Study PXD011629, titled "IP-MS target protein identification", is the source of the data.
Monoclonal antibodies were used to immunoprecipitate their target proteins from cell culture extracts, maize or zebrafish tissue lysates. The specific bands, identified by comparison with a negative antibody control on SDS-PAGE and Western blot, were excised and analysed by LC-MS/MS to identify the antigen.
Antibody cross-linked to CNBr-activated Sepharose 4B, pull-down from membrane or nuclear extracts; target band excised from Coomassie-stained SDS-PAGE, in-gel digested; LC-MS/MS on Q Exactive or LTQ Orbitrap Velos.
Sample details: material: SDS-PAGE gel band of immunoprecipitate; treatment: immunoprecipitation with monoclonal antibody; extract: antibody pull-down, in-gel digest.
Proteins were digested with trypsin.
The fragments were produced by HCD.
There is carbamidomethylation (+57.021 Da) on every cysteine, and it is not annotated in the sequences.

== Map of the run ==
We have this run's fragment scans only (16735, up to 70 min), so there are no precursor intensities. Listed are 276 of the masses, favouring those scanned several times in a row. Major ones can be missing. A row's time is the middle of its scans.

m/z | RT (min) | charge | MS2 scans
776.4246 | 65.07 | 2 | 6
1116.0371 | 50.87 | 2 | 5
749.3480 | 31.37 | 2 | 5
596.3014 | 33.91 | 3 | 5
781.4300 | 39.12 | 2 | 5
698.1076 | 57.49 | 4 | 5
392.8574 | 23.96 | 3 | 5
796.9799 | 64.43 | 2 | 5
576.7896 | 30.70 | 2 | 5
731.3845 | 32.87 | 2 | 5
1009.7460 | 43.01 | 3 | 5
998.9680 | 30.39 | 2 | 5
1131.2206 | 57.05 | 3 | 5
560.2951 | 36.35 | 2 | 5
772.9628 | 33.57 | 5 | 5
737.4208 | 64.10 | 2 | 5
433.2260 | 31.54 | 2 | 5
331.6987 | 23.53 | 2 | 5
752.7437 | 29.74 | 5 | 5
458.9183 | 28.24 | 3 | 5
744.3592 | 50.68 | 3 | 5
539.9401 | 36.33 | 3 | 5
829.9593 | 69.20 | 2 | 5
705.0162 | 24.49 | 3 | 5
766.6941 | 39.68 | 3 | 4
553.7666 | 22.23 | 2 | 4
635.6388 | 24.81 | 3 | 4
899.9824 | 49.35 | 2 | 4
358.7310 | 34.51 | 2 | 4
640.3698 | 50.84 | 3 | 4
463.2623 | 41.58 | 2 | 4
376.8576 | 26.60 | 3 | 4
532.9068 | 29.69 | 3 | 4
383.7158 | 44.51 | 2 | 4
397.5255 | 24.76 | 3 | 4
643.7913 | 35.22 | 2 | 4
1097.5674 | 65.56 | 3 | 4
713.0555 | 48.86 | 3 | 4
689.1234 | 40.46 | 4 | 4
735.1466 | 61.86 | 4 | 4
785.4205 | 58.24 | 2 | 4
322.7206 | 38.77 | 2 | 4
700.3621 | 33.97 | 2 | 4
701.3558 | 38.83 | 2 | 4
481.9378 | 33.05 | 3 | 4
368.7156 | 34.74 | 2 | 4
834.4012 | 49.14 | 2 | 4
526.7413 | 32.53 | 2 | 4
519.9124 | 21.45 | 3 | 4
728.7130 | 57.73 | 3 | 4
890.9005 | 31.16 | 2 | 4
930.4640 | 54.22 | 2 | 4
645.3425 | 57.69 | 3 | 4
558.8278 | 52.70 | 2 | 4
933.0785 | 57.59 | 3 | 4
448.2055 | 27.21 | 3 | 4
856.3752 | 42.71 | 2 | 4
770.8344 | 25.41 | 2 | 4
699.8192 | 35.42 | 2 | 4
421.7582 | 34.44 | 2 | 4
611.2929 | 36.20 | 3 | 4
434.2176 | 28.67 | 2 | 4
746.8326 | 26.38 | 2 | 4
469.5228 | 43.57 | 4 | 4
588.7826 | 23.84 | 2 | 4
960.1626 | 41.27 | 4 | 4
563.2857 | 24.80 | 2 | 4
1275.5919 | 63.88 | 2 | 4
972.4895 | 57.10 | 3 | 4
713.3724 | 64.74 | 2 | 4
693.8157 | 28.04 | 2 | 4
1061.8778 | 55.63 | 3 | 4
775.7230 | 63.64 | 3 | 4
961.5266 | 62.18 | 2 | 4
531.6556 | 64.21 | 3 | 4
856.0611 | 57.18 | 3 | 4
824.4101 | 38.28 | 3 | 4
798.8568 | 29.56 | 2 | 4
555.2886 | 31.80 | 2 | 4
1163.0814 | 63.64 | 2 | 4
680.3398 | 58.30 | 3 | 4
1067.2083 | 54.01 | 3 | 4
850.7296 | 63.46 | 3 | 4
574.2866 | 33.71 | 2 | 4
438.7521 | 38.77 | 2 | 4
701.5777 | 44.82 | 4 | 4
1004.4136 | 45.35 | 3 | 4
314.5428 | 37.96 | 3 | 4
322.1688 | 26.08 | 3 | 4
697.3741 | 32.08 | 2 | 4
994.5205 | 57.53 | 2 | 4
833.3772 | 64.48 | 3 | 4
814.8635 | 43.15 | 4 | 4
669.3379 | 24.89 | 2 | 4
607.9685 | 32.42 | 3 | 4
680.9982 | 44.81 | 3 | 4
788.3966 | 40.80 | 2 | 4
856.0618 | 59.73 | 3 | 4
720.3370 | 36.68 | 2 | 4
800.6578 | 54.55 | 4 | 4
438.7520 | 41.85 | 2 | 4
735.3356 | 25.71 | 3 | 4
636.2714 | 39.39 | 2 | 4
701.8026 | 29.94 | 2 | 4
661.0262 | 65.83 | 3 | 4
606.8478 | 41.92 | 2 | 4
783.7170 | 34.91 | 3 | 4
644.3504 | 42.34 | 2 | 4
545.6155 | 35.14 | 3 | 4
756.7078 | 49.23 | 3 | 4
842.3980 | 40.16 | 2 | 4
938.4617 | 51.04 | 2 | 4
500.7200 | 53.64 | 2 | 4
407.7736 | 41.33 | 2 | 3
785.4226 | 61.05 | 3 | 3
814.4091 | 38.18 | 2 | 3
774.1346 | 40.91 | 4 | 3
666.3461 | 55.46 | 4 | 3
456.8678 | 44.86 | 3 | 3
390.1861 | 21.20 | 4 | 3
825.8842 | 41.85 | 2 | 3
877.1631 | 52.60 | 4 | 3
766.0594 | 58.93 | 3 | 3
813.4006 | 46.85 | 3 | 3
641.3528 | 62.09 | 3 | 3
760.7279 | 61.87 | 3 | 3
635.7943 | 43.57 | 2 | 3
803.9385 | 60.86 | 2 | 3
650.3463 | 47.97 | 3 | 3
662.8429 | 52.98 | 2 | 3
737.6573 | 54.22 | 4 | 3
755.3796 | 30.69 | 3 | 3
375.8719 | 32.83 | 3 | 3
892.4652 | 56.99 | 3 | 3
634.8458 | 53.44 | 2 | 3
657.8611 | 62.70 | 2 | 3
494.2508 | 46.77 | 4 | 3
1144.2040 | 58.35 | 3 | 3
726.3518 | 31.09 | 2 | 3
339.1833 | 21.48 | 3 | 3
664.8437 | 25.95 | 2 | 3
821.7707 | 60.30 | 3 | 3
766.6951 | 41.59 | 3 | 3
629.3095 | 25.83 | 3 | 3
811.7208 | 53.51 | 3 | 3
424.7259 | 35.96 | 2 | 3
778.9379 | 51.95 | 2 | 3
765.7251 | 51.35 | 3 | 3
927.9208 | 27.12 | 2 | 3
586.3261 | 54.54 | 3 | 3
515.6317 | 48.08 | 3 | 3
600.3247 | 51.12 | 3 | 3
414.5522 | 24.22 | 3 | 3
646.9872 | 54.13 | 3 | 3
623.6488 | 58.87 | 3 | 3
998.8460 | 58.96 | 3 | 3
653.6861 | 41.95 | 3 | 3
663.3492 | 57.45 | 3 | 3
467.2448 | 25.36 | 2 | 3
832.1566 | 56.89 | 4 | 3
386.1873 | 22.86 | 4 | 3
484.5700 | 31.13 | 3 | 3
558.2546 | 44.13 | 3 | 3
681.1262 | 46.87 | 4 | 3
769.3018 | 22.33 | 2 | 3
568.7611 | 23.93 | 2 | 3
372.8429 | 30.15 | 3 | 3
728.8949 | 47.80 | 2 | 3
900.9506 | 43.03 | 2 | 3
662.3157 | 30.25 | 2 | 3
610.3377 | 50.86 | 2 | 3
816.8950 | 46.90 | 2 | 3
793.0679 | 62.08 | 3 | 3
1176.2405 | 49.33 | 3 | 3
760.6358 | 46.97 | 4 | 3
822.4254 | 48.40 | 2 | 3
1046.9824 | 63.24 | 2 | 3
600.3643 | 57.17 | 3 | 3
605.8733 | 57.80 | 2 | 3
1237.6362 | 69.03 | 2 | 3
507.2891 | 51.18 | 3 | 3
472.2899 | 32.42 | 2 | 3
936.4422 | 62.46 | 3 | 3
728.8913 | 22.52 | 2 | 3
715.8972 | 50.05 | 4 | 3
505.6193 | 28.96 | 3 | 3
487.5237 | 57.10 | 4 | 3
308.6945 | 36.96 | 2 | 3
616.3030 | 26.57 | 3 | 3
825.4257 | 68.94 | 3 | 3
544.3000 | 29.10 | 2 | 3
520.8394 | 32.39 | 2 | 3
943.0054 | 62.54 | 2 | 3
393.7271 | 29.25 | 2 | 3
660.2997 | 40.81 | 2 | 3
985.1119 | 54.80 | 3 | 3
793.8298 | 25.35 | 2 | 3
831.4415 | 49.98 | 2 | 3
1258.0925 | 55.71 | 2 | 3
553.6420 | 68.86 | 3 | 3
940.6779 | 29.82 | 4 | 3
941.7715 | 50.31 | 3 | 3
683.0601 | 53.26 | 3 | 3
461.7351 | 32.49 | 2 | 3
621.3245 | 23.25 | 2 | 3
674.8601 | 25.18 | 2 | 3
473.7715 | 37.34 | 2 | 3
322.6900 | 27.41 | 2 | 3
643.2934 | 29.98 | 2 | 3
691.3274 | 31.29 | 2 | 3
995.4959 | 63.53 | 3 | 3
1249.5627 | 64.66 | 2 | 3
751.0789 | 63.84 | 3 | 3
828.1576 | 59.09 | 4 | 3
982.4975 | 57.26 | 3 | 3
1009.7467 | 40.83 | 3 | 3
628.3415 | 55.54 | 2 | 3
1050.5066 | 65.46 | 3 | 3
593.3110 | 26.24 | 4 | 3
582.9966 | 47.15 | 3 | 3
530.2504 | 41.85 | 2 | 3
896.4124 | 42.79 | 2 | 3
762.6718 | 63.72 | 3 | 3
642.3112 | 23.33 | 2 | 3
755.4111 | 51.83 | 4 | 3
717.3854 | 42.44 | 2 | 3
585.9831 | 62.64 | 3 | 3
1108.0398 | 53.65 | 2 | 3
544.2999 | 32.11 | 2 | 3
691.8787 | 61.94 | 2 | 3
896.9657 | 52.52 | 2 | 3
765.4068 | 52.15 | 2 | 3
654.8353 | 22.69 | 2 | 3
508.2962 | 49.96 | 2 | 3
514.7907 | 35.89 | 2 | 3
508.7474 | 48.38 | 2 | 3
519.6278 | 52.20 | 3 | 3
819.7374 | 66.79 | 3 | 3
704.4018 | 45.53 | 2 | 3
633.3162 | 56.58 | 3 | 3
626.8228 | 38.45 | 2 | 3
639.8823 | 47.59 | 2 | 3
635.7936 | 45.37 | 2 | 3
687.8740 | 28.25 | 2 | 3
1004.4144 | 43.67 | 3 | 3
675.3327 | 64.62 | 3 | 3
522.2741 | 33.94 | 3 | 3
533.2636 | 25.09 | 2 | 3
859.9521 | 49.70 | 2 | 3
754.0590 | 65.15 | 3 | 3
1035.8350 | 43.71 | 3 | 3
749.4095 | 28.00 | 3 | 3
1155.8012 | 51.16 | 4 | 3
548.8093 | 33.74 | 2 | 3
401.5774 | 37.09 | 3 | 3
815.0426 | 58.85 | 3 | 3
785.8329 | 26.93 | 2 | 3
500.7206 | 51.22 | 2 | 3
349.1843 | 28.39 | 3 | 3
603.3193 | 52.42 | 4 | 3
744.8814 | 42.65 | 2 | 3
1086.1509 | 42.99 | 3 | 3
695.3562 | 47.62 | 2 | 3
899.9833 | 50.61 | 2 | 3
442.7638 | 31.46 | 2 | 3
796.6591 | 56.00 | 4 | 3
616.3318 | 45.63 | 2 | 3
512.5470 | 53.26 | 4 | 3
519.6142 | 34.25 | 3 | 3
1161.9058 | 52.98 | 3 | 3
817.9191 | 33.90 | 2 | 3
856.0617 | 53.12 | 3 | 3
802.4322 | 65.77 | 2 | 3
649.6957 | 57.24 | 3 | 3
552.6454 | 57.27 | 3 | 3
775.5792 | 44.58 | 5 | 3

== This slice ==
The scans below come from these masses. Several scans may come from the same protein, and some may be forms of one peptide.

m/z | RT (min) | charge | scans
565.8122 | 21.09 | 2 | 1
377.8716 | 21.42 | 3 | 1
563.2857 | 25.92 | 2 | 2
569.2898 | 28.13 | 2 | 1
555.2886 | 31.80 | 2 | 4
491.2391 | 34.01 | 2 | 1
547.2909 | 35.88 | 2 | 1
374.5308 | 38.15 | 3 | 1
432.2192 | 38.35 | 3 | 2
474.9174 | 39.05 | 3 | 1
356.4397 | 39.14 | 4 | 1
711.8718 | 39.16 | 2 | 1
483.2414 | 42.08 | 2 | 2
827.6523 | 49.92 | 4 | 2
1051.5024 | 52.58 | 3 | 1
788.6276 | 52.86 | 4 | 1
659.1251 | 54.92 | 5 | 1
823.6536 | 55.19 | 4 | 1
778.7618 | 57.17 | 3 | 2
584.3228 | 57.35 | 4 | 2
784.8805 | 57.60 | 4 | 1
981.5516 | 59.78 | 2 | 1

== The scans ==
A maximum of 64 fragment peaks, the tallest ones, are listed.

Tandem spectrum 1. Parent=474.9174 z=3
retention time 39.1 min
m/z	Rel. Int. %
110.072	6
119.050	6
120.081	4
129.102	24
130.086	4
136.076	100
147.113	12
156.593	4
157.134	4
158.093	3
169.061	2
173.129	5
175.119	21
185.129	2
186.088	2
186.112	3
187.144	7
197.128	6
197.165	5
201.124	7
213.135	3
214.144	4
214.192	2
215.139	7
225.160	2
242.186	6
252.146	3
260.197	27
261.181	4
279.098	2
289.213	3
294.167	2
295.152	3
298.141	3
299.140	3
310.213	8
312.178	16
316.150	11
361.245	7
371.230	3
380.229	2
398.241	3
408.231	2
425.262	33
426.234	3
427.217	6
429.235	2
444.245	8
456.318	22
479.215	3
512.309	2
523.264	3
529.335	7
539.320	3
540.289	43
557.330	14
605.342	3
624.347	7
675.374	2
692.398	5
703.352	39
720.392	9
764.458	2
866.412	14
Assigned peaks: 175.119 (y1); 312.178 (y2); 156.593 (y2++); 425.262 (y3); 213.135 (y3++); 540.289 (y4); 703.352 (y5); 866.412 (y6); 242.186 (b2); 444.245 (b4); 557.330 (b5); 720.392 (b6); 158.093 (y1-NH3); 294.167 (y2-H2O); 295.152 (y2-NH3); 523.264 (y4-NH3); 225.160 (b2-NH3); 426.234 (b4-H2O); 427.217 (b4-NH3); 539.320 (b5-H2O); 214.192 (a2); 529.335 (a5); 692.398 (a6); 173.129 (int. LS-CO); 201.124 (int. LS); 279.098 (int. YD); 298.141 (int. LSD-H2O); 316.150 (int. LSD); 429.235 (int. LSDL); 479.215 (int. SDLY); 110.072 (H immonium); 136.076 (Y immonium)
Best hit: KLSDLYYDIHR
Estimated confidence: 99%
From: Dedicator of cytokinesis protein 10 (DOCK10, Q96BY6, Homo sapiens)

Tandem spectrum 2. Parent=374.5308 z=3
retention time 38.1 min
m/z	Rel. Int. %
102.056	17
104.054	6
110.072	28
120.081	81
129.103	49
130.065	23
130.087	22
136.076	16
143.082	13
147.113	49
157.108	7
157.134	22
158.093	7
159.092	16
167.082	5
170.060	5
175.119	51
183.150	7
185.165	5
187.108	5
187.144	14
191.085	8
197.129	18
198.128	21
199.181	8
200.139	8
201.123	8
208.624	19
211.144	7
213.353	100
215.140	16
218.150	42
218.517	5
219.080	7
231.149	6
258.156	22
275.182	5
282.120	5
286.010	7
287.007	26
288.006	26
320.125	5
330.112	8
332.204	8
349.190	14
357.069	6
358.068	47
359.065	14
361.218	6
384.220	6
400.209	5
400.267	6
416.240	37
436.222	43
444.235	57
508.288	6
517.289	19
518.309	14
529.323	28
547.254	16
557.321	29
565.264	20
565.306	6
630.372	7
Assigned peaks: 147.113 (y1); 218.150 (y2); 349.190 (y3); 436.222 (y4); 565.264 (y5); 258.156 (b2); 444.235 (b3); 557.321 (b4); 129.103 (y1-H2O); 130.087 (y1-NH3); 200.139 (y2-H2O); 201.123 (y2-NH3); 547.254 (y5-H2O); 416.240 (a3); 529.323 (a4); 102.056 (E immonium); 104.054 (M immonium); 159.092 (W immonium)
Best hit: RTWLESMAK
Estimated confidence: 99%
From: Dedicator of cytokinesis protein 10 (DOCK10, Q96BY6, Homo sapiens)

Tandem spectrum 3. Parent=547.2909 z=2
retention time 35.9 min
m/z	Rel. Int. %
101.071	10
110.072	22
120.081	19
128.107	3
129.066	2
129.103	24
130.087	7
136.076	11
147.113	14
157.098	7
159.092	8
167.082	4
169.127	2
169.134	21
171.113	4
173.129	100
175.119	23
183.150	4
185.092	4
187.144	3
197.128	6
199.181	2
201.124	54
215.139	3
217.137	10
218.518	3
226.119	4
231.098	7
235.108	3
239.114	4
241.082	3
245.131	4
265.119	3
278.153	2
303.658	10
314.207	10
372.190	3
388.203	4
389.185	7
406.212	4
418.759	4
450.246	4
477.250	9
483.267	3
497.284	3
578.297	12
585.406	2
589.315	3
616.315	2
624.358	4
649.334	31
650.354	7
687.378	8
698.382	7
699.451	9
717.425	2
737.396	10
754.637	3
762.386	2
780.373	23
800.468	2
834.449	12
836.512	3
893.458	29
Assigned peaks: 147.113 (y1); 278.153 (y2); 406.212 (y3); 477.250 (y4); 578.297 (y5); 649.334 (y6); 780.373 (y7); 893.458 (y8); 201.124 (b2); 314.207 (b3); 129.103 (y1-H2O); 130.087 (y1-NH3); 388.203 (y3-H2O); 389.185 (y3-NH3); 173.129 (a2); 217.137 (int. LM-CO); 245.131 (int. LM); 372.190 (int. ATAQ); 101.071 (Q immonium)
Best hit: TVLMATAQMK
Estimated confidence: 99%
From: Dedicator of cytokinesis protein 10 (DOCK10, Q96BY6, Homo sapiens) (or a close relative)

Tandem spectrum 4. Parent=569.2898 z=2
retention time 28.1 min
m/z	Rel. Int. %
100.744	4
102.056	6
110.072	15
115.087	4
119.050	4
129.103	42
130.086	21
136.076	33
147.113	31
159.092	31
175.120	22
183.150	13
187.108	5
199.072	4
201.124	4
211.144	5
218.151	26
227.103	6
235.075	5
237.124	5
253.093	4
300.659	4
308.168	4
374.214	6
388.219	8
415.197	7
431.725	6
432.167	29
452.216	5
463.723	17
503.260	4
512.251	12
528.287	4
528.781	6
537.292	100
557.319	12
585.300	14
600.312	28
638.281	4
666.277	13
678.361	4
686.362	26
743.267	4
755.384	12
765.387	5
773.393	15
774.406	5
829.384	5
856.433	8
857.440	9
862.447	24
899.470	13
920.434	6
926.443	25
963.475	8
Relative to scan 2, the neutral mass is about 15.99 Da heavier. The peaks in common include that scan's b4, y1 and y2. Shifted by that mass: scan 2's y4 to 452.216.
Assigned peaks: 147.113 (y1); 218.151 (y2); 452.216 (y4); 557.319 (b4); 686.362 (b5); 773.393 (b6); 920.434 (b7); 129.103 (y1-H2O); 130.086 (y1-NH3); 201.124 (y2-NH3); 388.219 (y4-CH4SO); 755.384 (b6-H2O); 856.433 (b7-CH4SO); 537.292 (precursor-CH4SO++); 102.056 (E immonium); 159.092 (W immonium)
Best hit: RTWLESM(+15.99)AK
Estimated confidence: 99%
From: Dedicator of cytokinesis protein 10 (DOCK10, Q96BY6, Homo sapiens)

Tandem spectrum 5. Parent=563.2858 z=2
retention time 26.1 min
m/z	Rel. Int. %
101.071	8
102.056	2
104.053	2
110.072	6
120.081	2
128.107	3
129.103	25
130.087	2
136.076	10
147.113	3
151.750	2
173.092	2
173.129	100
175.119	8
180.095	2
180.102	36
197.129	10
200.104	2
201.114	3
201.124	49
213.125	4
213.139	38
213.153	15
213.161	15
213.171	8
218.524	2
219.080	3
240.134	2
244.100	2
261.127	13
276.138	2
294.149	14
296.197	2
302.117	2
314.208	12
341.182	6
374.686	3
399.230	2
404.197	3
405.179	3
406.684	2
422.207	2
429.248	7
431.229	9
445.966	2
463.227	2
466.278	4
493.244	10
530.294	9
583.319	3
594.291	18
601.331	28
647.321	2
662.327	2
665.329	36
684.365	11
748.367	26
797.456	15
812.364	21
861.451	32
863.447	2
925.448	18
Relative to scan 3, the neutral mass is about 31.99 Da heavier. Recurring here: scan 3's b2, b3 and y1. Shifted by that mass: scan 3's y7 to 812.364, y8 to 925.448.
Assigned peaks: 147.113 (y1); 294.149 (y2); 422.207 (y3); 493.244 (y4); 594.291 (y5); 665.329 (y6); 812.364 (y7); 406.684 (y7++); 925.448 (y8); 463.227 (y8++); 201.124 (b2); 314.208 (b3); 129.103 (y1-H2O); 130.087 (y1-NH3); 276.138 (y2-H2O); 404.197 (y3-H2O); 405.179 (y3-NH3); 429.248 (y4-CH4SO); 530.294 (y5-CH4SO); 601.331 (y6-CH4SO); 647.321 (y6-H2O); 748.367 (y7-CH4SO); 374.686 (y7-CH4SO++); 861.451 (y8-CH4SO); 431.229 (y8-CH4SO++); 296.197 (b3-H2O); 173.129 (a2); 173.092 (int. AT); 200.104 (int. AQ); 213.161 (int. VL); 219.080 (int. M(+15.99)A); 261.127 (int. LM(+15.99)); 101.071 (Q immonium); 104.053 (M immonium)
Best hit: TVLM(+15.99)ATAQM(+15.99)K
Estimated confidence: 99%
From: Dedicator of cytokinesis protein 10 (DOCK10, Q96BY6, Homo sapiens) (or a close relative)

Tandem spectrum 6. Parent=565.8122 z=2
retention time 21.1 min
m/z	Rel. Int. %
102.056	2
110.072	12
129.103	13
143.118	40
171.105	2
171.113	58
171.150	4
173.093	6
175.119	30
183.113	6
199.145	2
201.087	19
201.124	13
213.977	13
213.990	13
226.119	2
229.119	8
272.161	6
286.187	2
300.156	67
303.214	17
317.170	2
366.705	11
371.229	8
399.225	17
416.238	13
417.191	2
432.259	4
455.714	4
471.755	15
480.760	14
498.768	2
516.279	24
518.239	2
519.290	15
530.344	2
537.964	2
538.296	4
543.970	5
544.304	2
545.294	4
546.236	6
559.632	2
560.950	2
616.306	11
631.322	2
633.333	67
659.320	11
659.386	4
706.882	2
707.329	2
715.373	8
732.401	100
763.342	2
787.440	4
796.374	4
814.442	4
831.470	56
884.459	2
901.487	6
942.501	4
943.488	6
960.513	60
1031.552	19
Assigned peaks: 175.119 (y1); 303.214 (y2); 432.259 (y3); 519.290 (y4); 633.333 (y5); 317.170 (y5++); 732.401 (y6); 366.705 (y6++); 831.470 (y7); 416.238 (y7++); 960.513 (y8); 480.760 (y8++); 1031.552 (y9); 516.279 (y9++); 171.113 (b2); 300.156 (b3); 399.225 (b4); 286.187 (y2-NH3); 616.306 (y5-NH3); 715.373 (y6-NH3); 814.442 (y7-NH3); 942.501 (y8-H2O); 943.488 (y8-NH3); 471.755 (y8-H2O++); 143.118 (a2); 272.161 (a3); 371.229 (a4); 171.150 (int. VV-CO); 173.093 (int. AE-CO); 199.145 (int. VV); 201.087 (int. AE); 201.124 (int. EV-CO); 229.119 (int. EV); 102.056 (E immonium)
Best hit: VAEVVNSEKR
Estimated confidence: 99%
From: Dedicator of cytokinesis protein 10 (DOCK10, Q96BY6, Homo sapiens)
Likely also present: RMEELHNQEVQKR (3+, m/z 566.29): 417.191 (b3); 530.344 (y4); 546.236 (b4); 659.320 (b5); 659.386 (y5); 787.440 (y6); 796.374 (b6); 901.487 (y7)

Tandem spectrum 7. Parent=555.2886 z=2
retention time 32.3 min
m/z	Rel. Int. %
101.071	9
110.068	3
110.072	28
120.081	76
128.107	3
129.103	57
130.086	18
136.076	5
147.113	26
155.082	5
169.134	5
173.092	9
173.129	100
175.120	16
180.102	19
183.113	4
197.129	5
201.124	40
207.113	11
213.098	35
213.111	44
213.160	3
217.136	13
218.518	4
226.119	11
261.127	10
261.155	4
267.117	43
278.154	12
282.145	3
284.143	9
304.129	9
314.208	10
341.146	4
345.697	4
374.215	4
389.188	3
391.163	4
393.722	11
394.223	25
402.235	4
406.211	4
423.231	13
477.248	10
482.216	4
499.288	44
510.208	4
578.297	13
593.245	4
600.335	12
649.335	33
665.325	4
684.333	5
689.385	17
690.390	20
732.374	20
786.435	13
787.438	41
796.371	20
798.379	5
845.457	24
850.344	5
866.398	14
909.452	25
Compared with scan 5, this peptide measures about 15.99 Da lighter. Shared peaks include that scan's b2, b3 and y1. Shifted by that mass: that scan's y2 to 278.154, y3 to 406.211, y4 to 477.248, y5 to 578.297, y6 to 649.335.
Assigned peaks: 147.113 (y1); 278.154 (y2); 406.211 (y3); 477.248 (y4); 578.297 (y5); 649.335 (y6); 796.371 (y7); 909.452 (y8); 201.124 (b2); 314.208 (b3); 129.103 (y1-H2O); 130.086 (y1-NH3); 261.127 (y2-NH3); 389.188 (y3-NH3); 732.374 (y7-CH4SO); 845.457 (y8-CH4SO); 183.113 (b2-H2O); 173.129 (a2); 391.163 (int. M(+15.99)ATA); 101.071 (Q immonium)
Best hit: TVLM(+15.99)ATAQMK
Estimated confidence: 99%
From: Dedicator of cytokinesis protein 10 (DOCK10, Q96BY6, Homo sapiens) (or a close relative)
Likely also present: LKGEATVSFDDPPSAK (3+, m/z 554.62): 402.235 (y4); 499.288 (b5); 600.335 (b6); 786.435 (b8)

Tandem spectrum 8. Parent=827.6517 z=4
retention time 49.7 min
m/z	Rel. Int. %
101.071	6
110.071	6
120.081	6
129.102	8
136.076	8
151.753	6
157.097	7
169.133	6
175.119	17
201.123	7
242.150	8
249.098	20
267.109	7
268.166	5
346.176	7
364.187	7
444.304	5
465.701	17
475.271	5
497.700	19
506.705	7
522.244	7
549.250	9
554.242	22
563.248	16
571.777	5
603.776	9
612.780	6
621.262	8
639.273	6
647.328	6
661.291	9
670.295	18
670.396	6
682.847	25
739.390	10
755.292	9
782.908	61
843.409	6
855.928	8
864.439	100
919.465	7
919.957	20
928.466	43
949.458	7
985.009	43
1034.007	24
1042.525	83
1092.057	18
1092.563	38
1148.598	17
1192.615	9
Assigned peaks: 175.119 (y1); 444.304 (y3); 670.396 (y5); 647.328 (y11++); 682.847 (y12++); 739.390 (y13++); 782.908 (y14++); 864.439 (y15++); 928.466 (y16++); 985.009 (y17++); 1042.525 (y18++); 1092.057 (y19++); 1148.598 (y20++); 267.109 (b2); 639.273 (b5); 506.705 (b8++); 563.248 (b9++); 612.780 (b10++); 670.295 (b11++); 855.928 (y15-NH3++); 919.465 (y16-H2O++); 919.957 (y16-NH3++); 1034.007 (y18-NH3++); 249.098 (b2-H2O); 621.262 (b5-H2O); 497.700 (b8-H2O++); 554.242 (b9-H2O++); 603.776 (b10-H2O++); 661.291 (b11-H2O++); 201.123 (int. SL); 242.150 (int. LQ); 346.176 (int. YSL-H2O); 364.187 (int. YSL); 101.071 (Q immonium); 110.071 (H immonium); 136.076 (Y immonium); 1092.563 (y19++ iso1)
Best hit: EHEKDPEM(+15.99)LVDLQYSLANSYASTPELRR
Estimated confidence: 99%
From: Dedicator of cytokinesis protein 10 (DOCK10, Q96BY6, Homo sapiens)

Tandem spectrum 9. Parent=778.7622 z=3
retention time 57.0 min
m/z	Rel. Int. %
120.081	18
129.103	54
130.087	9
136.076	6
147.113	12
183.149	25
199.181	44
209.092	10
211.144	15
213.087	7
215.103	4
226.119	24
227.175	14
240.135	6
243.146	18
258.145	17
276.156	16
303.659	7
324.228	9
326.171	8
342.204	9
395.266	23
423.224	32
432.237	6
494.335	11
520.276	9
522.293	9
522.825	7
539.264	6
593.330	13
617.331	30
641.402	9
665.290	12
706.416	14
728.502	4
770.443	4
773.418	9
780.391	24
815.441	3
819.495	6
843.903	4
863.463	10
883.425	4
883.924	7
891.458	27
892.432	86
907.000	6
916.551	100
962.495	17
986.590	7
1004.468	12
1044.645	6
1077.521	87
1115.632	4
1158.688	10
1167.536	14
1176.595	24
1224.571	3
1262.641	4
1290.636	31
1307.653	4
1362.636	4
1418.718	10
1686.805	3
Assigned peaks: 147.113 (y1); 276.156 (y2); 423.224 (y3); 522.293 (y4); 593.330 (y5); 706.416 (y6); 819.495 (y7); 916.551 (y8); 1044.645 (y9); 522.825 (y9++); 1158.688 (y10); 665.290 (b5); 891.458 (b7); 962.495 (b8); 1077.521 (b9); 539.264 (b9++); 1176.595 (b10); 1290.636 (b11); 1418.718 (b12); 907.000 (b16++); 129.103 (y1-H2O); 130.087 (y1-NH3); 258.145 (y2-H2O); 770.443 (y14-NH3++); 863.463 (a7); 1262.641 (a11); 183.149 (int. PI-CO); 211.144 (int. PI); 215.103 (int. DV); 243.146 (int. NK); 324.228 (int. PII); 395.266 (int. PIIA); 494.335 (int. PIIAV); 641.402 (int. PIIAVF); 120.081 (F immonium); 136.076 (Y immonium)
Best hit: SERYELIADVNKPIIAVFEK
Estimated confidence: 99%
From: Dedicator of cytokinesis protein 10 (DOCK10, Q96BY6, Homo sapiens)
Likely also present: IIDPLPPIDHSEIDYPPFEK (3+, m/z 779.07): 227.175 (b2); 342.204 (b3); 520.276 (y4); 617.331 (y5); 780.391 (y6); 1686.805 (y14)

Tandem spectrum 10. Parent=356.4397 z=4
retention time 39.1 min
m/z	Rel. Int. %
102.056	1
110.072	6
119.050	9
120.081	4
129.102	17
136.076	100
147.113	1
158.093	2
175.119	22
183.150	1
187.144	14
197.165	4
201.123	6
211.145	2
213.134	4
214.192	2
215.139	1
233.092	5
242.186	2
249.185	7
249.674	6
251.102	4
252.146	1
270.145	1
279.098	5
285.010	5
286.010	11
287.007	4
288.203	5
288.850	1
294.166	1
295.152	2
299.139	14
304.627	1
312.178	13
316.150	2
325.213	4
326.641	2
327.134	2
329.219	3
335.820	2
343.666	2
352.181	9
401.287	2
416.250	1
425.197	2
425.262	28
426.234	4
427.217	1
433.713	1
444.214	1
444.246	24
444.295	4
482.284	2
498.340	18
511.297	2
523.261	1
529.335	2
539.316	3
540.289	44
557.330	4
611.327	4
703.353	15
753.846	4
Same neutral mass as scan 1, at another charge and at about the same time. The peaks in common include scan 1's b4, b5, y1, y2, y3, y3++, y4 and y5.
Assigned peaks: 175.119 (y1); 312.178 (y2); 425.262 (y3); 213.134 (y3++); 540.289 (y4); 703.353 (y5); 352.181 (y5++); 433.713 (y6++); 242.186 (b2); 329.219 (b3); 444.246 (b4); 557.330 (b5); 158.093 (y1-NH3); 294.166 (y2-H2O); 295.152 (y2-NH3); 523.261 (y4-NH3); 343.666 (y5-NH3++); 425.197 (y6-NH3++); 426.234 (b4-H2O); 427.217 (b4-NH3); 539.316 (b5-H2O); 214.192 (a2); 416.250 (a4); 529.335 (a5); 201.123 (int. LS); 251.102 (int. YD-CO); 279.098 (int. YD); 299.139 (int. YY-CO); 316.150 (int. LSD); 327.134 (int. YY); 110.072 (H immonium); 136.076 (Y immonium)
Best hit: KLSDLYYDIHR
Estimated confidence: 99%
From: Dedicator of cytokinesis protein 10 (DOCK10, Q96BY6, Homo sapiens)

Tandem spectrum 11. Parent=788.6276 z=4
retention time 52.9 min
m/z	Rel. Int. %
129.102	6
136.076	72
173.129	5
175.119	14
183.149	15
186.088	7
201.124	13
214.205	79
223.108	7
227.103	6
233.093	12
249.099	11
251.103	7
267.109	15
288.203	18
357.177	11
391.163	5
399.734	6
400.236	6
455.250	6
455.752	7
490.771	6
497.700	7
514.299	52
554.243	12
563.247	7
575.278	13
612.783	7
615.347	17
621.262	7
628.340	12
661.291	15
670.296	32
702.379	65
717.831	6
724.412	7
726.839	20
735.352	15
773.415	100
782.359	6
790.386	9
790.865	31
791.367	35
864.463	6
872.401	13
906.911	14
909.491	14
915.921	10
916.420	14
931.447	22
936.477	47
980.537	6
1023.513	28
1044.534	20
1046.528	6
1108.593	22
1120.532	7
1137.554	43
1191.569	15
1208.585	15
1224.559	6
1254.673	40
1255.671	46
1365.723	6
Against scan 8, this peptide measures about 156.10 Da lighter. Recurring here: scan 8's b2, b9++, b10++, b11++ and y1. Shifted by that mass: that scan's y3 to 288.203 (y2 here), y5 to 514.299 (y4 here).
Assigned peaks: 175.119 (y1); 288.203 (y2); 514.299 (y4); 615.347 (y5); 702.379 (y6); 773.415 (y7); 936.477 (y8); 1023.513 (y9); 1137.554 (y10); 1208.585 (y11); 267.109 (b2); 563.247 (b9++); 1224.559 (b10); 612.783 (b10++); 670.296 (b11++); 726.839 (b12++); 790.865 (b13++); 872.401 (b14++); 915.921 (b15++); 1120.532 (y10-NH3); 1191.569 (y11-NH3); 249.099 (b2-H2O); 621.262 (b5-H2O); 497.700 (b8-H2O++); 554.243 (b9-H2O++); 661.291 (b11-H2O++); 717.831 (b12-H2O++); 782.359 (b13-NH3++); 906.911 (b15-H2O++); 173.129 (int. SL-CO); 186.088 (int. AN); 201.124 (int. SL); 223.108 (int. YS-CO); 227.103 (int. PE); 233.093 (int. YS-H2O); 251.103 (int. YS); 357.177 (int. DLQ); 136.076 (Y immonium); 791.367 (b13++ iso1); 916.420 (b15++ iso1)
Best hit: EHEKDPEM(+15.99)LVDLQYSLANSYASTPELR
Estimated confidence: 99%
From: Dedicator of cytokinesis protein 10 (DOCK10, Q96BY6, Homo sapiens)
Likely also present: VGRPSNIGQAQPIIDQLAEEAR (3+, m/z 788.09): 575.278 (y5); 724.412 (b7); 909.491 (b9); 931.447 (y8); 1044.534 (y9); 1108.593 (b11); 1254.673 (y11)

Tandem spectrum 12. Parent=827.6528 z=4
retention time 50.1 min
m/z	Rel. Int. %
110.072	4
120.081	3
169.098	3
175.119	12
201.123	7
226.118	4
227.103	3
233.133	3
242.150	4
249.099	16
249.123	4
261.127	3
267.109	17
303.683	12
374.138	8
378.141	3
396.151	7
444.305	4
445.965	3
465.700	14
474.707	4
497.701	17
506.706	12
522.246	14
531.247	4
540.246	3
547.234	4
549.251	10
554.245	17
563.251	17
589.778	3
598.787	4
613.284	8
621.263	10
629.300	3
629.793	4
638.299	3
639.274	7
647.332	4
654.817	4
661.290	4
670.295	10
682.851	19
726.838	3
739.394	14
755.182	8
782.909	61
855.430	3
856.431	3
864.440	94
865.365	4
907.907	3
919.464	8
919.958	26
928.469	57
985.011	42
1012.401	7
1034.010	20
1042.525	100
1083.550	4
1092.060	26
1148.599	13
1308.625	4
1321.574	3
Same precursor as scan 8 and at about the same time. The peaks in common include scan 8's y13++, y14++, y15++, y16++, y17++, y18++, y19++ and y20++.
Assigned peaks: 175.119 (y1); 444.305 (y3); 647.332 (y11++); 682.851 (y12++); 739.394 (y13++); 782.909 (y14++); 864.440 (y15++); 928.469 (y16++); 985.011 (y17++); 1042.525 (y18++); 1092.060 (y19++); 1148.599 (y20++); 267.109 (b2); 396.151 (b3); 639.274 (b5); 865.365 (b7); 1012.401 (b8); 506.706 (b8++); 563.251 (b9++); 670.295 (b11++); 726.838 (b12++); 855.430 (y15-H2O++); 919.464 (y16-H2O++); 919.958 (y16-NH3++); 1034.010 (y18-NH3++); 1083.550 (y19-NH3++); 249.099 (b2-H2O); 378.141 (b3-H2O); 621.263 (b5-H2O); 497.701 (b8-H2O++); 554.245 (b9-H2O++); 1321.574 (b11-H2O); 661.290 (b11-H2O++); 201.123 (int. SL); 227.103 (int. PE); 233.133 (int. M(+15.99)L-CO); 242.150 (int. LQ); 261.127 (int. M(+15.99)L); 374.138 (int. PEM(+15.99)); 110.072 (H immonium)
Best hit: EHEKDPEM(+15.99)LVDLQYSLANSYASTPELRR
Estimated confidence: 99%
From: Dedicator of cytokinesis protein 10 (DOCK10, Q96BY6, Homo sapiens)

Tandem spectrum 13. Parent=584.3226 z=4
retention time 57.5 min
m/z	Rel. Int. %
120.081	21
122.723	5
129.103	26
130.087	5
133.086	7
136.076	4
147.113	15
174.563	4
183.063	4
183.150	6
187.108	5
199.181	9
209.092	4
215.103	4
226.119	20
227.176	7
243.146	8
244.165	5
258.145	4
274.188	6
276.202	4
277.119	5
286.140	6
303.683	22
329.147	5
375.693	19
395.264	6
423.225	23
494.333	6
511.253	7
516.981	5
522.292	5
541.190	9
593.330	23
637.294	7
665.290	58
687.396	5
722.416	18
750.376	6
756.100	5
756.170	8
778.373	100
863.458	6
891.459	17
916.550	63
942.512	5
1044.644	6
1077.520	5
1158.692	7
The same neutral mass as scan 9, at another charge. The peaks in common include scan 9's b9, y1, y3, y4, y5, y8, y9 and y10.
Assigned peaks: 147.113 (y1); 423.225 (y3); 522.292 (y4); 593.330 (y5); 916.550 (y8); 1044.644 (y9); 1158.692 (y10); 722.416 (y13++); 665.290 (b5); 778.373 (b6); 891.459 (b7); 1077.520 (b9); 129.103 (y1-H2O); 130.087 (y1-NH3); 258.145 (y2-H2O); 637.294 (a5); 750.376 (a6); 863.458 (a7); 187.108 (int. DV-CO); 199.181 (int. LI-CO); 215.103 (int. DV); 227.176 (int. LI); 243.146 (int. NK); 277.119 (int. FE); 286.140 (int. ADV); 329.147 (int. DVN); 395.264 (int. PIIA); 494.333 (int. PIIAV); 120.081 (F immonium); 136.076 (Y immonium)
Best hit: SERYELIADVNKPIIAVFEK
Estimated confidence: 99%
From: Dedicator of cytokinesis protein 10 (DOCK10, Q96BY6, Homo sapiens)

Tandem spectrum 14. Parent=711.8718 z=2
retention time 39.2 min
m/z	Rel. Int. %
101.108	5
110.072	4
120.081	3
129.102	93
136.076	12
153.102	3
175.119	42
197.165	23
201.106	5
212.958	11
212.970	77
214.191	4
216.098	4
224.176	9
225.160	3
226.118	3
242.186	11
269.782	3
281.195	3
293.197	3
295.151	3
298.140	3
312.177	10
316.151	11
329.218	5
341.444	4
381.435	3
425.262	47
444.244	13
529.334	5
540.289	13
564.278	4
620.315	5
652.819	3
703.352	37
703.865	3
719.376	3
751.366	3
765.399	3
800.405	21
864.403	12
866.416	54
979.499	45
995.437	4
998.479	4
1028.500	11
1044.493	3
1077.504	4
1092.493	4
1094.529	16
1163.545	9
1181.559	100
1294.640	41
Same neutral mass as scan 10, at another charge and at about the same time. Shared peaks include scan 10's b2, b3, b4, y1, y2, y3, y4 and y5.
Assigned peaks: 175.119 (y1); 312.177 (y2); 425.262 (y3); 540.289 (y4); 703.352 (y5); 866.416 (y6); 979.499 (y7); 1094.529 (y8); 1181.559 (y9); 1294.640 (y10); 242.186 (b2); 329.218 (b3); 444.244 (b4); 998.479 (b8); 295.151 (y2-NH3); 1077.504 (y8-NH3); 1163.545 (y9-H2O); 224.176 (b2-H2O); 225.160 (b2-NH3); 101.108 (a1); 214.191 (a2); 298.140 (int. LSD-H2O); 316.151 (int. LSD); 110.072 (H immonium); 136.076 (Y immonium)
Best hit: KLSDLYYDIHR
Estimated confidence: 99%
From: Dedicator of cytokinesis protein 10 (DOCK10, Q96BY6, Homo sapiens)
Likely also present: LKNTSEQDQPMGGWEM(+15.99)IR (3+, m/z 712.67): 564.278 (y4); 864.403 (y7); 995.437 (y8); 1044.493 (b9); 1092.493 (y9)

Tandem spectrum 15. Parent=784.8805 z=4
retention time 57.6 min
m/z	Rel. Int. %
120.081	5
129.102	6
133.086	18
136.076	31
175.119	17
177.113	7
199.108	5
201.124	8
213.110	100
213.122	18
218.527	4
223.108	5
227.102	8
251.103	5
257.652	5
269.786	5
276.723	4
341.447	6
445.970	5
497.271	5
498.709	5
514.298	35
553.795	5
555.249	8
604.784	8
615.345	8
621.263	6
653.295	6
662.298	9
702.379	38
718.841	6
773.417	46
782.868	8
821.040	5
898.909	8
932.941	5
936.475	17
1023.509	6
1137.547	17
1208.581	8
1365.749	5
Assigned peaks: 175.119 (y1); 514.298 (y4); 257.652 (y4++); 615.345 (y5); 702.379 (y6); 773.417 (y7); 936.475 (y8); 1023.509 (y9); 1137.547 (y10); 498.709 (b8++); 555.249 (b9++); 604.784 (b10++); 662.298 (b11++); 718.841 (b12++); 782.868 (b13++); 497.271 (y4-NH3); 621.263 (b5-H2O); 653.295 (b11-H2O++); 898.909 (b15-H2O++); 199.108 (int. TP); 201.124 (int. SL); 223.108 (int. YS-CO); 227.102 (int. PE); 251.103 (int. YS); 136.076 (Y immonium)
Best hit: EHEKDPEMLVDLQYSLANSYASTPELR with an M+1 precursor
Estimated confidence: 99%
From: Dedicator of cytokinesis protein 10 (DOCK10, Q96BY6, Homo sapiens)

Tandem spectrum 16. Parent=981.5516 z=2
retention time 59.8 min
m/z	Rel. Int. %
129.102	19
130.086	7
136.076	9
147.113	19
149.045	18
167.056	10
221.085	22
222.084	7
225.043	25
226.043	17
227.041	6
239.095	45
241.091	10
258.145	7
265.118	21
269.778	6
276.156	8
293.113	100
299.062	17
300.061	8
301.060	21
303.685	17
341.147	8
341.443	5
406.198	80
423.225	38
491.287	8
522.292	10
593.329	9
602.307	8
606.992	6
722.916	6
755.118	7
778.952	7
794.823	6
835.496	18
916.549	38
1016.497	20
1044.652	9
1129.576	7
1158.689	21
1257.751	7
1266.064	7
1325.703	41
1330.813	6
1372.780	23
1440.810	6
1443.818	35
Against scan 13, the neutral mass is about 372.17 Da lighter. Shared peaks include that scan's y1, y3, y4, y5, y8, y9 and y10. Moved by the same mass: scan 13's b5 to 293.113 (b2 here), b6 to 406.198 (b3 here).
Assigned peaks: 147.113 (y1); 276.156 (y2); 423.225 (y3); 522.292 (y4); 593.329 (y5); 916.549 (y8); 1044.652 (y9); 1158.689 (y10); 1257.751 (y11); 1372.780 (y12); 1443.818 (y13); 778.952 (y14++); 835.496 (y15++); 293.113 (b2); 406.198 (b3); 1440.810 (b13); 129.102 (y1-H2O); 130.086 (y1-NH3); 258.145 (y2-H2O); 265.118 (a2); 136.076 (Y immonium)
Best hit: YELIADVNKPIIAVFEK
Estimated confidence: 99%
From: Dedicator of cytokinesis protein 10 (DOCK10, Q96BY6, Homo sapiens)

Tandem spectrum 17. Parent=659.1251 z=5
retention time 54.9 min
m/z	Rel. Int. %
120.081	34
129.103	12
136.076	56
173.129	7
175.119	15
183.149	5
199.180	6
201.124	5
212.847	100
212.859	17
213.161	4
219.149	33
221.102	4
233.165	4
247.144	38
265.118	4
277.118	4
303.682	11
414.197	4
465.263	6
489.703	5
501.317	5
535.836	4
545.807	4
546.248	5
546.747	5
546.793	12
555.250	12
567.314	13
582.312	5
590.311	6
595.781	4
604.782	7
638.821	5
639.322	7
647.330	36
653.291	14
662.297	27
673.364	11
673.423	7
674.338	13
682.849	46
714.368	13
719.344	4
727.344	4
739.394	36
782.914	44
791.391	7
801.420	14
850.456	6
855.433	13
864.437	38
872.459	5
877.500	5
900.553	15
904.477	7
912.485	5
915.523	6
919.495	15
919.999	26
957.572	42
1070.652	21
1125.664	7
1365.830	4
Against scan 8, this peptide measures about 15.99 Da lighter. The peaks in common include scan 8's y1, y11++, y12++, y13++, y14++ and y15++. Shifted by that mass, divided by the ion's charge: that scan's b9++ to 555.250, b10++ to 604.782, b11++ to 662.297.
Assigned peaks: 175.119 (y1); 465.263 (y8++); 546.793 (y9++); 590.311 (y10++); 647.330 (y11++); 682.849 (y12++); 739.394 (y13++); 782.914 (y14++); 864.437 (y15++); 555.250 (b9++); 604.782 (b10++); 662.297 (b11++); 912.485 (y8-NH3); 638.821 (y11-NH3++); 674.338 (y12-NH3++); 855.433 (y15-H2O++); 489.703 (b8-H2O++); 546.248 (b9-H2O++); 595.781 (b10-H2O++); 653.291 (b11-H2O++); 173.129 (int. SL-CO); 201.124 (int. SL); 213.161 (int. LV); 136.076 (Y immonium); 546.747 (b9-H2O++ iso1); 639.322 (y11-NH3++ iso1)
Best hit: EHEKDPEMLVDLQYSLANSYASTPELRR
Estimated confidence: 90%
From: Dedicator of cytokinesis protein 10 (DOCK10, Q96BY6, Homo sapiens)
Likely also present: VFIGNLNTLVVK (2+, m/z 658.90): 247.144 (b2); 673.423 (y6); 900.553 (y8); 957.572 (y9); 1070.652 (y10)

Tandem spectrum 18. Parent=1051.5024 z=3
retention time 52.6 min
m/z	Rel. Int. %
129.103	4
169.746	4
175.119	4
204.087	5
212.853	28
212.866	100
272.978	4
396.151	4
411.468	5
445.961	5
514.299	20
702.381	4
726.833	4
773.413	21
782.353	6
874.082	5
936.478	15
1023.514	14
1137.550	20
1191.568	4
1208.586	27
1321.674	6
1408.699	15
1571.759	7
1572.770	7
Assigned peaks: 175.119 (y1); 514.299 (y4); 702.381 (y6); 773.413 (y7); 936.478 (y8); 1023.514 (y9); 1137.550 (y10); 1208.586 (y11); 1321.674 (y12); 1408.699 (y13); 1571.759 (y14); 396.151 (b3); 726.833 (b12++); 1191.568 (y11-NH3); 782.353 (b13-NH3++); 1572.770 (y14 iso1)
Best hit: EHEKDPEM(+15.99)LVDLQYSLANSYASTPELR with an M+1 precursor
Estimated confidence: 95%
From: Dedicator of cytokinesis protein 10 (DOCK10, Q96BY6, Homo sapiens)

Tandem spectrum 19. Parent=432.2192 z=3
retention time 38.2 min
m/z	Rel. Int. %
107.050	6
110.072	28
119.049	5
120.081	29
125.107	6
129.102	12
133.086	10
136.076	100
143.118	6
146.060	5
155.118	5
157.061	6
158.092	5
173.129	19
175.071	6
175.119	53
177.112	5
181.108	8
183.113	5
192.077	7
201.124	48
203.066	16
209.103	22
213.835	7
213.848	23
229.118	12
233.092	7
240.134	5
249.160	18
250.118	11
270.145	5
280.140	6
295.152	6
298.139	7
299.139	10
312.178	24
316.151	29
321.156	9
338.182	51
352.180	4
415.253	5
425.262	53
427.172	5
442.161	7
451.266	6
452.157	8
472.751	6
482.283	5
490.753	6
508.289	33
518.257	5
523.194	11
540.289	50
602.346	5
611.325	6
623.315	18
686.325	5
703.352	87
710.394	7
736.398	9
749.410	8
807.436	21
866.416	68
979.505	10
Compared with scan 14, the neutral mass is about 128.09 Da lighter. Recurring here: scan 14's y1, y2, y3, y4, y5, y6 and y7. Shifted by that mass: scan 14's b3 to 201.124 (b2 here), b4 to 316.151 (b3 here).
Assigned peaks: 175.119 (y1); 312.178 (y2); 425.262 (y3); 540.289 (y4); 703.352 (y5); 352.180 (y5++); 866.416 (y6); 979.505 (y7); 201.124 (b2); 316.151 (b3); 158.092 (y1-NH3); 295.152 (y2-NH3); 686.325 (y5-NH3); 183.113 (b2-H2O); 298.139 (b3-H2O); 173.129 (a2); 175.071 (int. SD-CO); 203.066 (int. SD); 229.118 (int. DL); 442.161 (int. YYD); 110.072 (H immonium); 136.076 (Y immonium)
Best hit: LSDLYYDIHR
Estimated confidence: 99%
From: Dedicator of cytokinesis protein 10 (DOCK10, Q96BY6, Homo sapiens)

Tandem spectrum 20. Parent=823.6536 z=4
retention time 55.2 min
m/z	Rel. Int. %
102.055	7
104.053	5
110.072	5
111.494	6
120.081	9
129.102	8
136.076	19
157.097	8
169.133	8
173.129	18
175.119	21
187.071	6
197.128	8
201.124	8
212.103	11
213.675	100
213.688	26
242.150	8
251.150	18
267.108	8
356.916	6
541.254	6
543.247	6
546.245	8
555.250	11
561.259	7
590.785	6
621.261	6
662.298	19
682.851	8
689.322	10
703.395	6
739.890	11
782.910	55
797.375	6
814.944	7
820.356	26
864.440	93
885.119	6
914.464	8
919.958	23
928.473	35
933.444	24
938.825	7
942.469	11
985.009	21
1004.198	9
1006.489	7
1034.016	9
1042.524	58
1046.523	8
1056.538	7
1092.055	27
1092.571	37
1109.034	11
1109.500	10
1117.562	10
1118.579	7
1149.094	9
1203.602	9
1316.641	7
Same neutral mass as scan 17, in a different charge state and at about the same time. Recurring here: that scan's b9++, b11++, y1, y12++, y14++ and y15++.
Assigned peaks: 175.119 (y1); 1092.571 (y9); 682.851 (y12++); 782.910 (y14++); 864.440 (y15++); 928.473 (y16++); 985.009 (y17++); 1042.524 (y18++); 1092.055 (y19++); 885.119 (y23+++); 267.108 (b2); 1109.500 (b9); 555.250 (b9++); 662.298 (b11++); 919.958 (y16-NH3++); 1034.016 (y18-NH3++); 621.261 (b5-H2O); 546.245 (b9-H2O++); 102.055 (a1); 173.129 (int. SL-CO); 201.124 (int. SL); 242.150 (int. LQ); 104.053 (M immonium); 110.072 (H immonium); 136.076 (Y immonium)
Best hit: EHEKDPEMLVDLQYSLANSYASTPELRR
Estimated confidence: 90%
From: Dedicator of cytokinesis protein 10 (DOCK10, Q96BY6, Homo sapiens)

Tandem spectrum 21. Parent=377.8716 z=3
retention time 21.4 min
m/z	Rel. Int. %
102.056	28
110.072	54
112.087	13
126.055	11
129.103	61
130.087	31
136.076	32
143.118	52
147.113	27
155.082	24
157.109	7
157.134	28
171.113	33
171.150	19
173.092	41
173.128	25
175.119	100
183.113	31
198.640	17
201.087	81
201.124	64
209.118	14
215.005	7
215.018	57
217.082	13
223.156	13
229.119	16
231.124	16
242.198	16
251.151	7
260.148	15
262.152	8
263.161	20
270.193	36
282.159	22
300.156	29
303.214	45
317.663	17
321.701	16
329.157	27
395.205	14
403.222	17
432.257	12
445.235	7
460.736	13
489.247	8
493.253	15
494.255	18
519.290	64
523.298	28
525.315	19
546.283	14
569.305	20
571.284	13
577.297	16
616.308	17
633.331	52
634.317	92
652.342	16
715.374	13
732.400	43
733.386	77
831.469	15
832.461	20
Against scan 6, the neutral mass is about 0.98 Da heavier. The peaks in common include that scan's b2, b3, y1, y2, y3 and y4. Shifted by that mass, divided by the ion's charge: scan 6's y5 to 634.317, y5++ to 317.663, y6 to 733.386, y7 to 832.461.
Assigned peaks: 175.119 (y1); 303.214 (y2); 432.257 (y3); 519.290 (y4); 260.148 (y4++); 634.317 (y5); 317.663 (y5++); 733.386 (y6); 832.461 (y7); 171.113 (b2); 300.156 (b3); 157.109 (y1-H2O); 616.308 (y5-H2O); 715.374 (y6-H2O); 143.118 (a2); 102.056 (E immonium); 112.087 (R-NH3 immonium)
Best hit: VAEVVN(+0.98)SEKR
Estimated confidence: 98%
From: Dedicator of cytokinesis protein 10 (DOCK10, Q96BY6, Homo sapiens)

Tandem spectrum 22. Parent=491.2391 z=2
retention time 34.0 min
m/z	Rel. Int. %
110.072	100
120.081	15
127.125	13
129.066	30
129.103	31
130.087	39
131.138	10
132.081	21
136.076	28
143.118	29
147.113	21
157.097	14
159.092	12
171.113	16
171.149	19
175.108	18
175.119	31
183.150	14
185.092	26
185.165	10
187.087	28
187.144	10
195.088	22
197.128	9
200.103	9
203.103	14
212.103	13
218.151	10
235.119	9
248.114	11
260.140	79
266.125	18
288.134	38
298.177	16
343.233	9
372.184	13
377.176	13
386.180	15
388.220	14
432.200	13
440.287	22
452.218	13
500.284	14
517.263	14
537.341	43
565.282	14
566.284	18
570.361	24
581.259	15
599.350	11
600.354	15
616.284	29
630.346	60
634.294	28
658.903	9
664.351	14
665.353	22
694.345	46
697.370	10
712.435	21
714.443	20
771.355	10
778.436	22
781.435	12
Against scan 4, this peptide measures about 156.10 Da lighter. The peaks in common include scan 4's y1, y2 and y4.
Assigned peaks: 147.113 (y1); 218.151 (y2); 452.218 (y4); 581.259 (y5); 694.345 (y6); 288.134 (b2); 129.103 (y1-H2O); 130.087 (y1-NH3); 388.220 (y4-CH4SO); 517.263 (y5-CH4SO); 630.346 (y6-CH4SO); 432.200 (y7-NH3++); 260.140 (a2); 159.092 (W immonium)
Best hit: TWLESM(+15.99)AK
Estimated confidence: 99%
From: Dedicator of cytokinesis protein 10 (DOCK10, Q96BY6, Homo sapiens)

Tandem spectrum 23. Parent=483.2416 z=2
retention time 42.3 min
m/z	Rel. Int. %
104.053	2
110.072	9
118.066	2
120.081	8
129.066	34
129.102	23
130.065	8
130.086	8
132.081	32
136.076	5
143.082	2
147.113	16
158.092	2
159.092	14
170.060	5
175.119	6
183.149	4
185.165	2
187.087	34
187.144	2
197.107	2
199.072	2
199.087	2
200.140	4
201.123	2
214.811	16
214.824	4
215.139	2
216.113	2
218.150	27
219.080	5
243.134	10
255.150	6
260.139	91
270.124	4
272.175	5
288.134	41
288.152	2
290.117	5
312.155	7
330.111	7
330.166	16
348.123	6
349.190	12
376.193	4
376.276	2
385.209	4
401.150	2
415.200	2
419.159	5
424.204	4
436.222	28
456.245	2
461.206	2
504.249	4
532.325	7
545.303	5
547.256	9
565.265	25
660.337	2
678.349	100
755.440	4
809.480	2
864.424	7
Relative to scan 22, the neutral mass is about 16.00 Da lighter. Recurring here: that scan's b2, y1 and y2. Moved by the same mass: that scan's y4 to 436.222, y5 to 565.265, y6 to 678.349.
Assigned peaks: 147.113 (y1); 218.150 (y2); 349.190 (y3); 436.222 (y4); 565.265 (y5); 678.349 (y6); 864.424 (y7); 288.134 (b2); 129.102 (y1-H2O); 130.086 (y1-NH3); 200.140 (y2-H2O); 201.123 (y2-NH3); 547.256 (y5-H2O); 660.337 (y6-H2O); 424.204 (y7-NH3++); 270.124 (b2-H2O); 260.139 (a2); 215.139 (int. LE-CO); 219.080 (int. SM); 243.134 (int. LE); 290.117 (int. SMA); 312.155 (int. LES-H2O); 330.111 (int. ESM-H2O); 330.166 (int. LES); 348.123 (int. ESM); 419.159 (int. ESMA); 461.206 (int. LESM); 104.053 (M immonium); 159.092 (W immonium)
Best hit: TWLESMAK
Estimated confidence: 99%
From: Dedicator of cytokinesis protein 10 (DOCK10, Q96BY6, Homo sapiens)

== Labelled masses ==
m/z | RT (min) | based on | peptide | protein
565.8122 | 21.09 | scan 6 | VAEVVNSEKR | DOCK10
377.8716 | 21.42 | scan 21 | VAEVVN(+0.98)SEKR | DOCK10
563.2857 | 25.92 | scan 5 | TVLM(+15.99)ATAQM(+15.99)K | DOCK10 (or a close relative)
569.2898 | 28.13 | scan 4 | RTWLESM(+15.99)AK | DOCK10
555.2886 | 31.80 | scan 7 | TVLM(+15.99)ATAQMK | DOCK10 (or a close relative)
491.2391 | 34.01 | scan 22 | TWLESM(+15.99)AK | DOCK10
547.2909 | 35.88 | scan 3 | TVLMATAQMK | DOCK10 (or a close relative)
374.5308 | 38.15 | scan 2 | RTWLESMAK | DOCK10
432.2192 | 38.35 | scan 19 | LSDLYYDIHR | DOCK10
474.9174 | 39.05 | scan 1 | KLSDLYYDIHR | DOCK10
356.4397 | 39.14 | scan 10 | KLSDLYYDIHR | DOCK10
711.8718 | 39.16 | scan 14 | KLSDLYYDIHR | DOCK10
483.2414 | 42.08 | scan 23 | TWLESMAK | DOCK10
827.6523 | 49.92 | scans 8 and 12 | EHEKDPEM(+15.99)LVDLQYSLANSYASTPELRR | DOCK10
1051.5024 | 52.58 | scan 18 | EHEKDPEM(+15.99)LVDLQYSLANSYASTPELR with an M+1 precursor | DOCK10
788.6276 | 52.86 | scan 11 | EHEKDPEM(+15.99)LVDLQYSLANSYASTPELR | DOCK10
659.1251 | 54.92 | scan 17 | EHEKDPEMLVDLQYSLANSYASTPELRR | DOCK10
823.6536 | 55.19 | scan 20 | EHEKDPEMLVDLQYSLANSYASTPELRR | DOCK10
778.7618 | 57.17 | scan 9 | SERYELIADVNKPIIAVFEK | DOCK10
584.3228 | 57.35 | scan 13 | SERYELIADVNKPIIAVFEK | DOCK10
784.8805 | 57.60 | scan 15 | EHEKDPEMLVDLQYSLANSYASTPELR with an M+1 precursor | DOCK10
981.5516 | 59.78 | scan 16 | YELIADVNKPIIAVFEK | DOCK10

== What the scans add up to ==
- Scans 1, 2, 3, 4, 5, 6, 7, 8, 9, 10, 11, 12, 13, 14, 15, 16, 17, 18, 19, 20, 21, 22 and 23: 10 peptides of Dedicator of cytokinesis protein 10 (DOCK10, Q96BY6, Homo sapiens). These scans cover residues 1663-1708, 1823-1842, 1848-1858 and 1863-1872 of its 2186 residues. 1 of the peptides could also come from a close relative.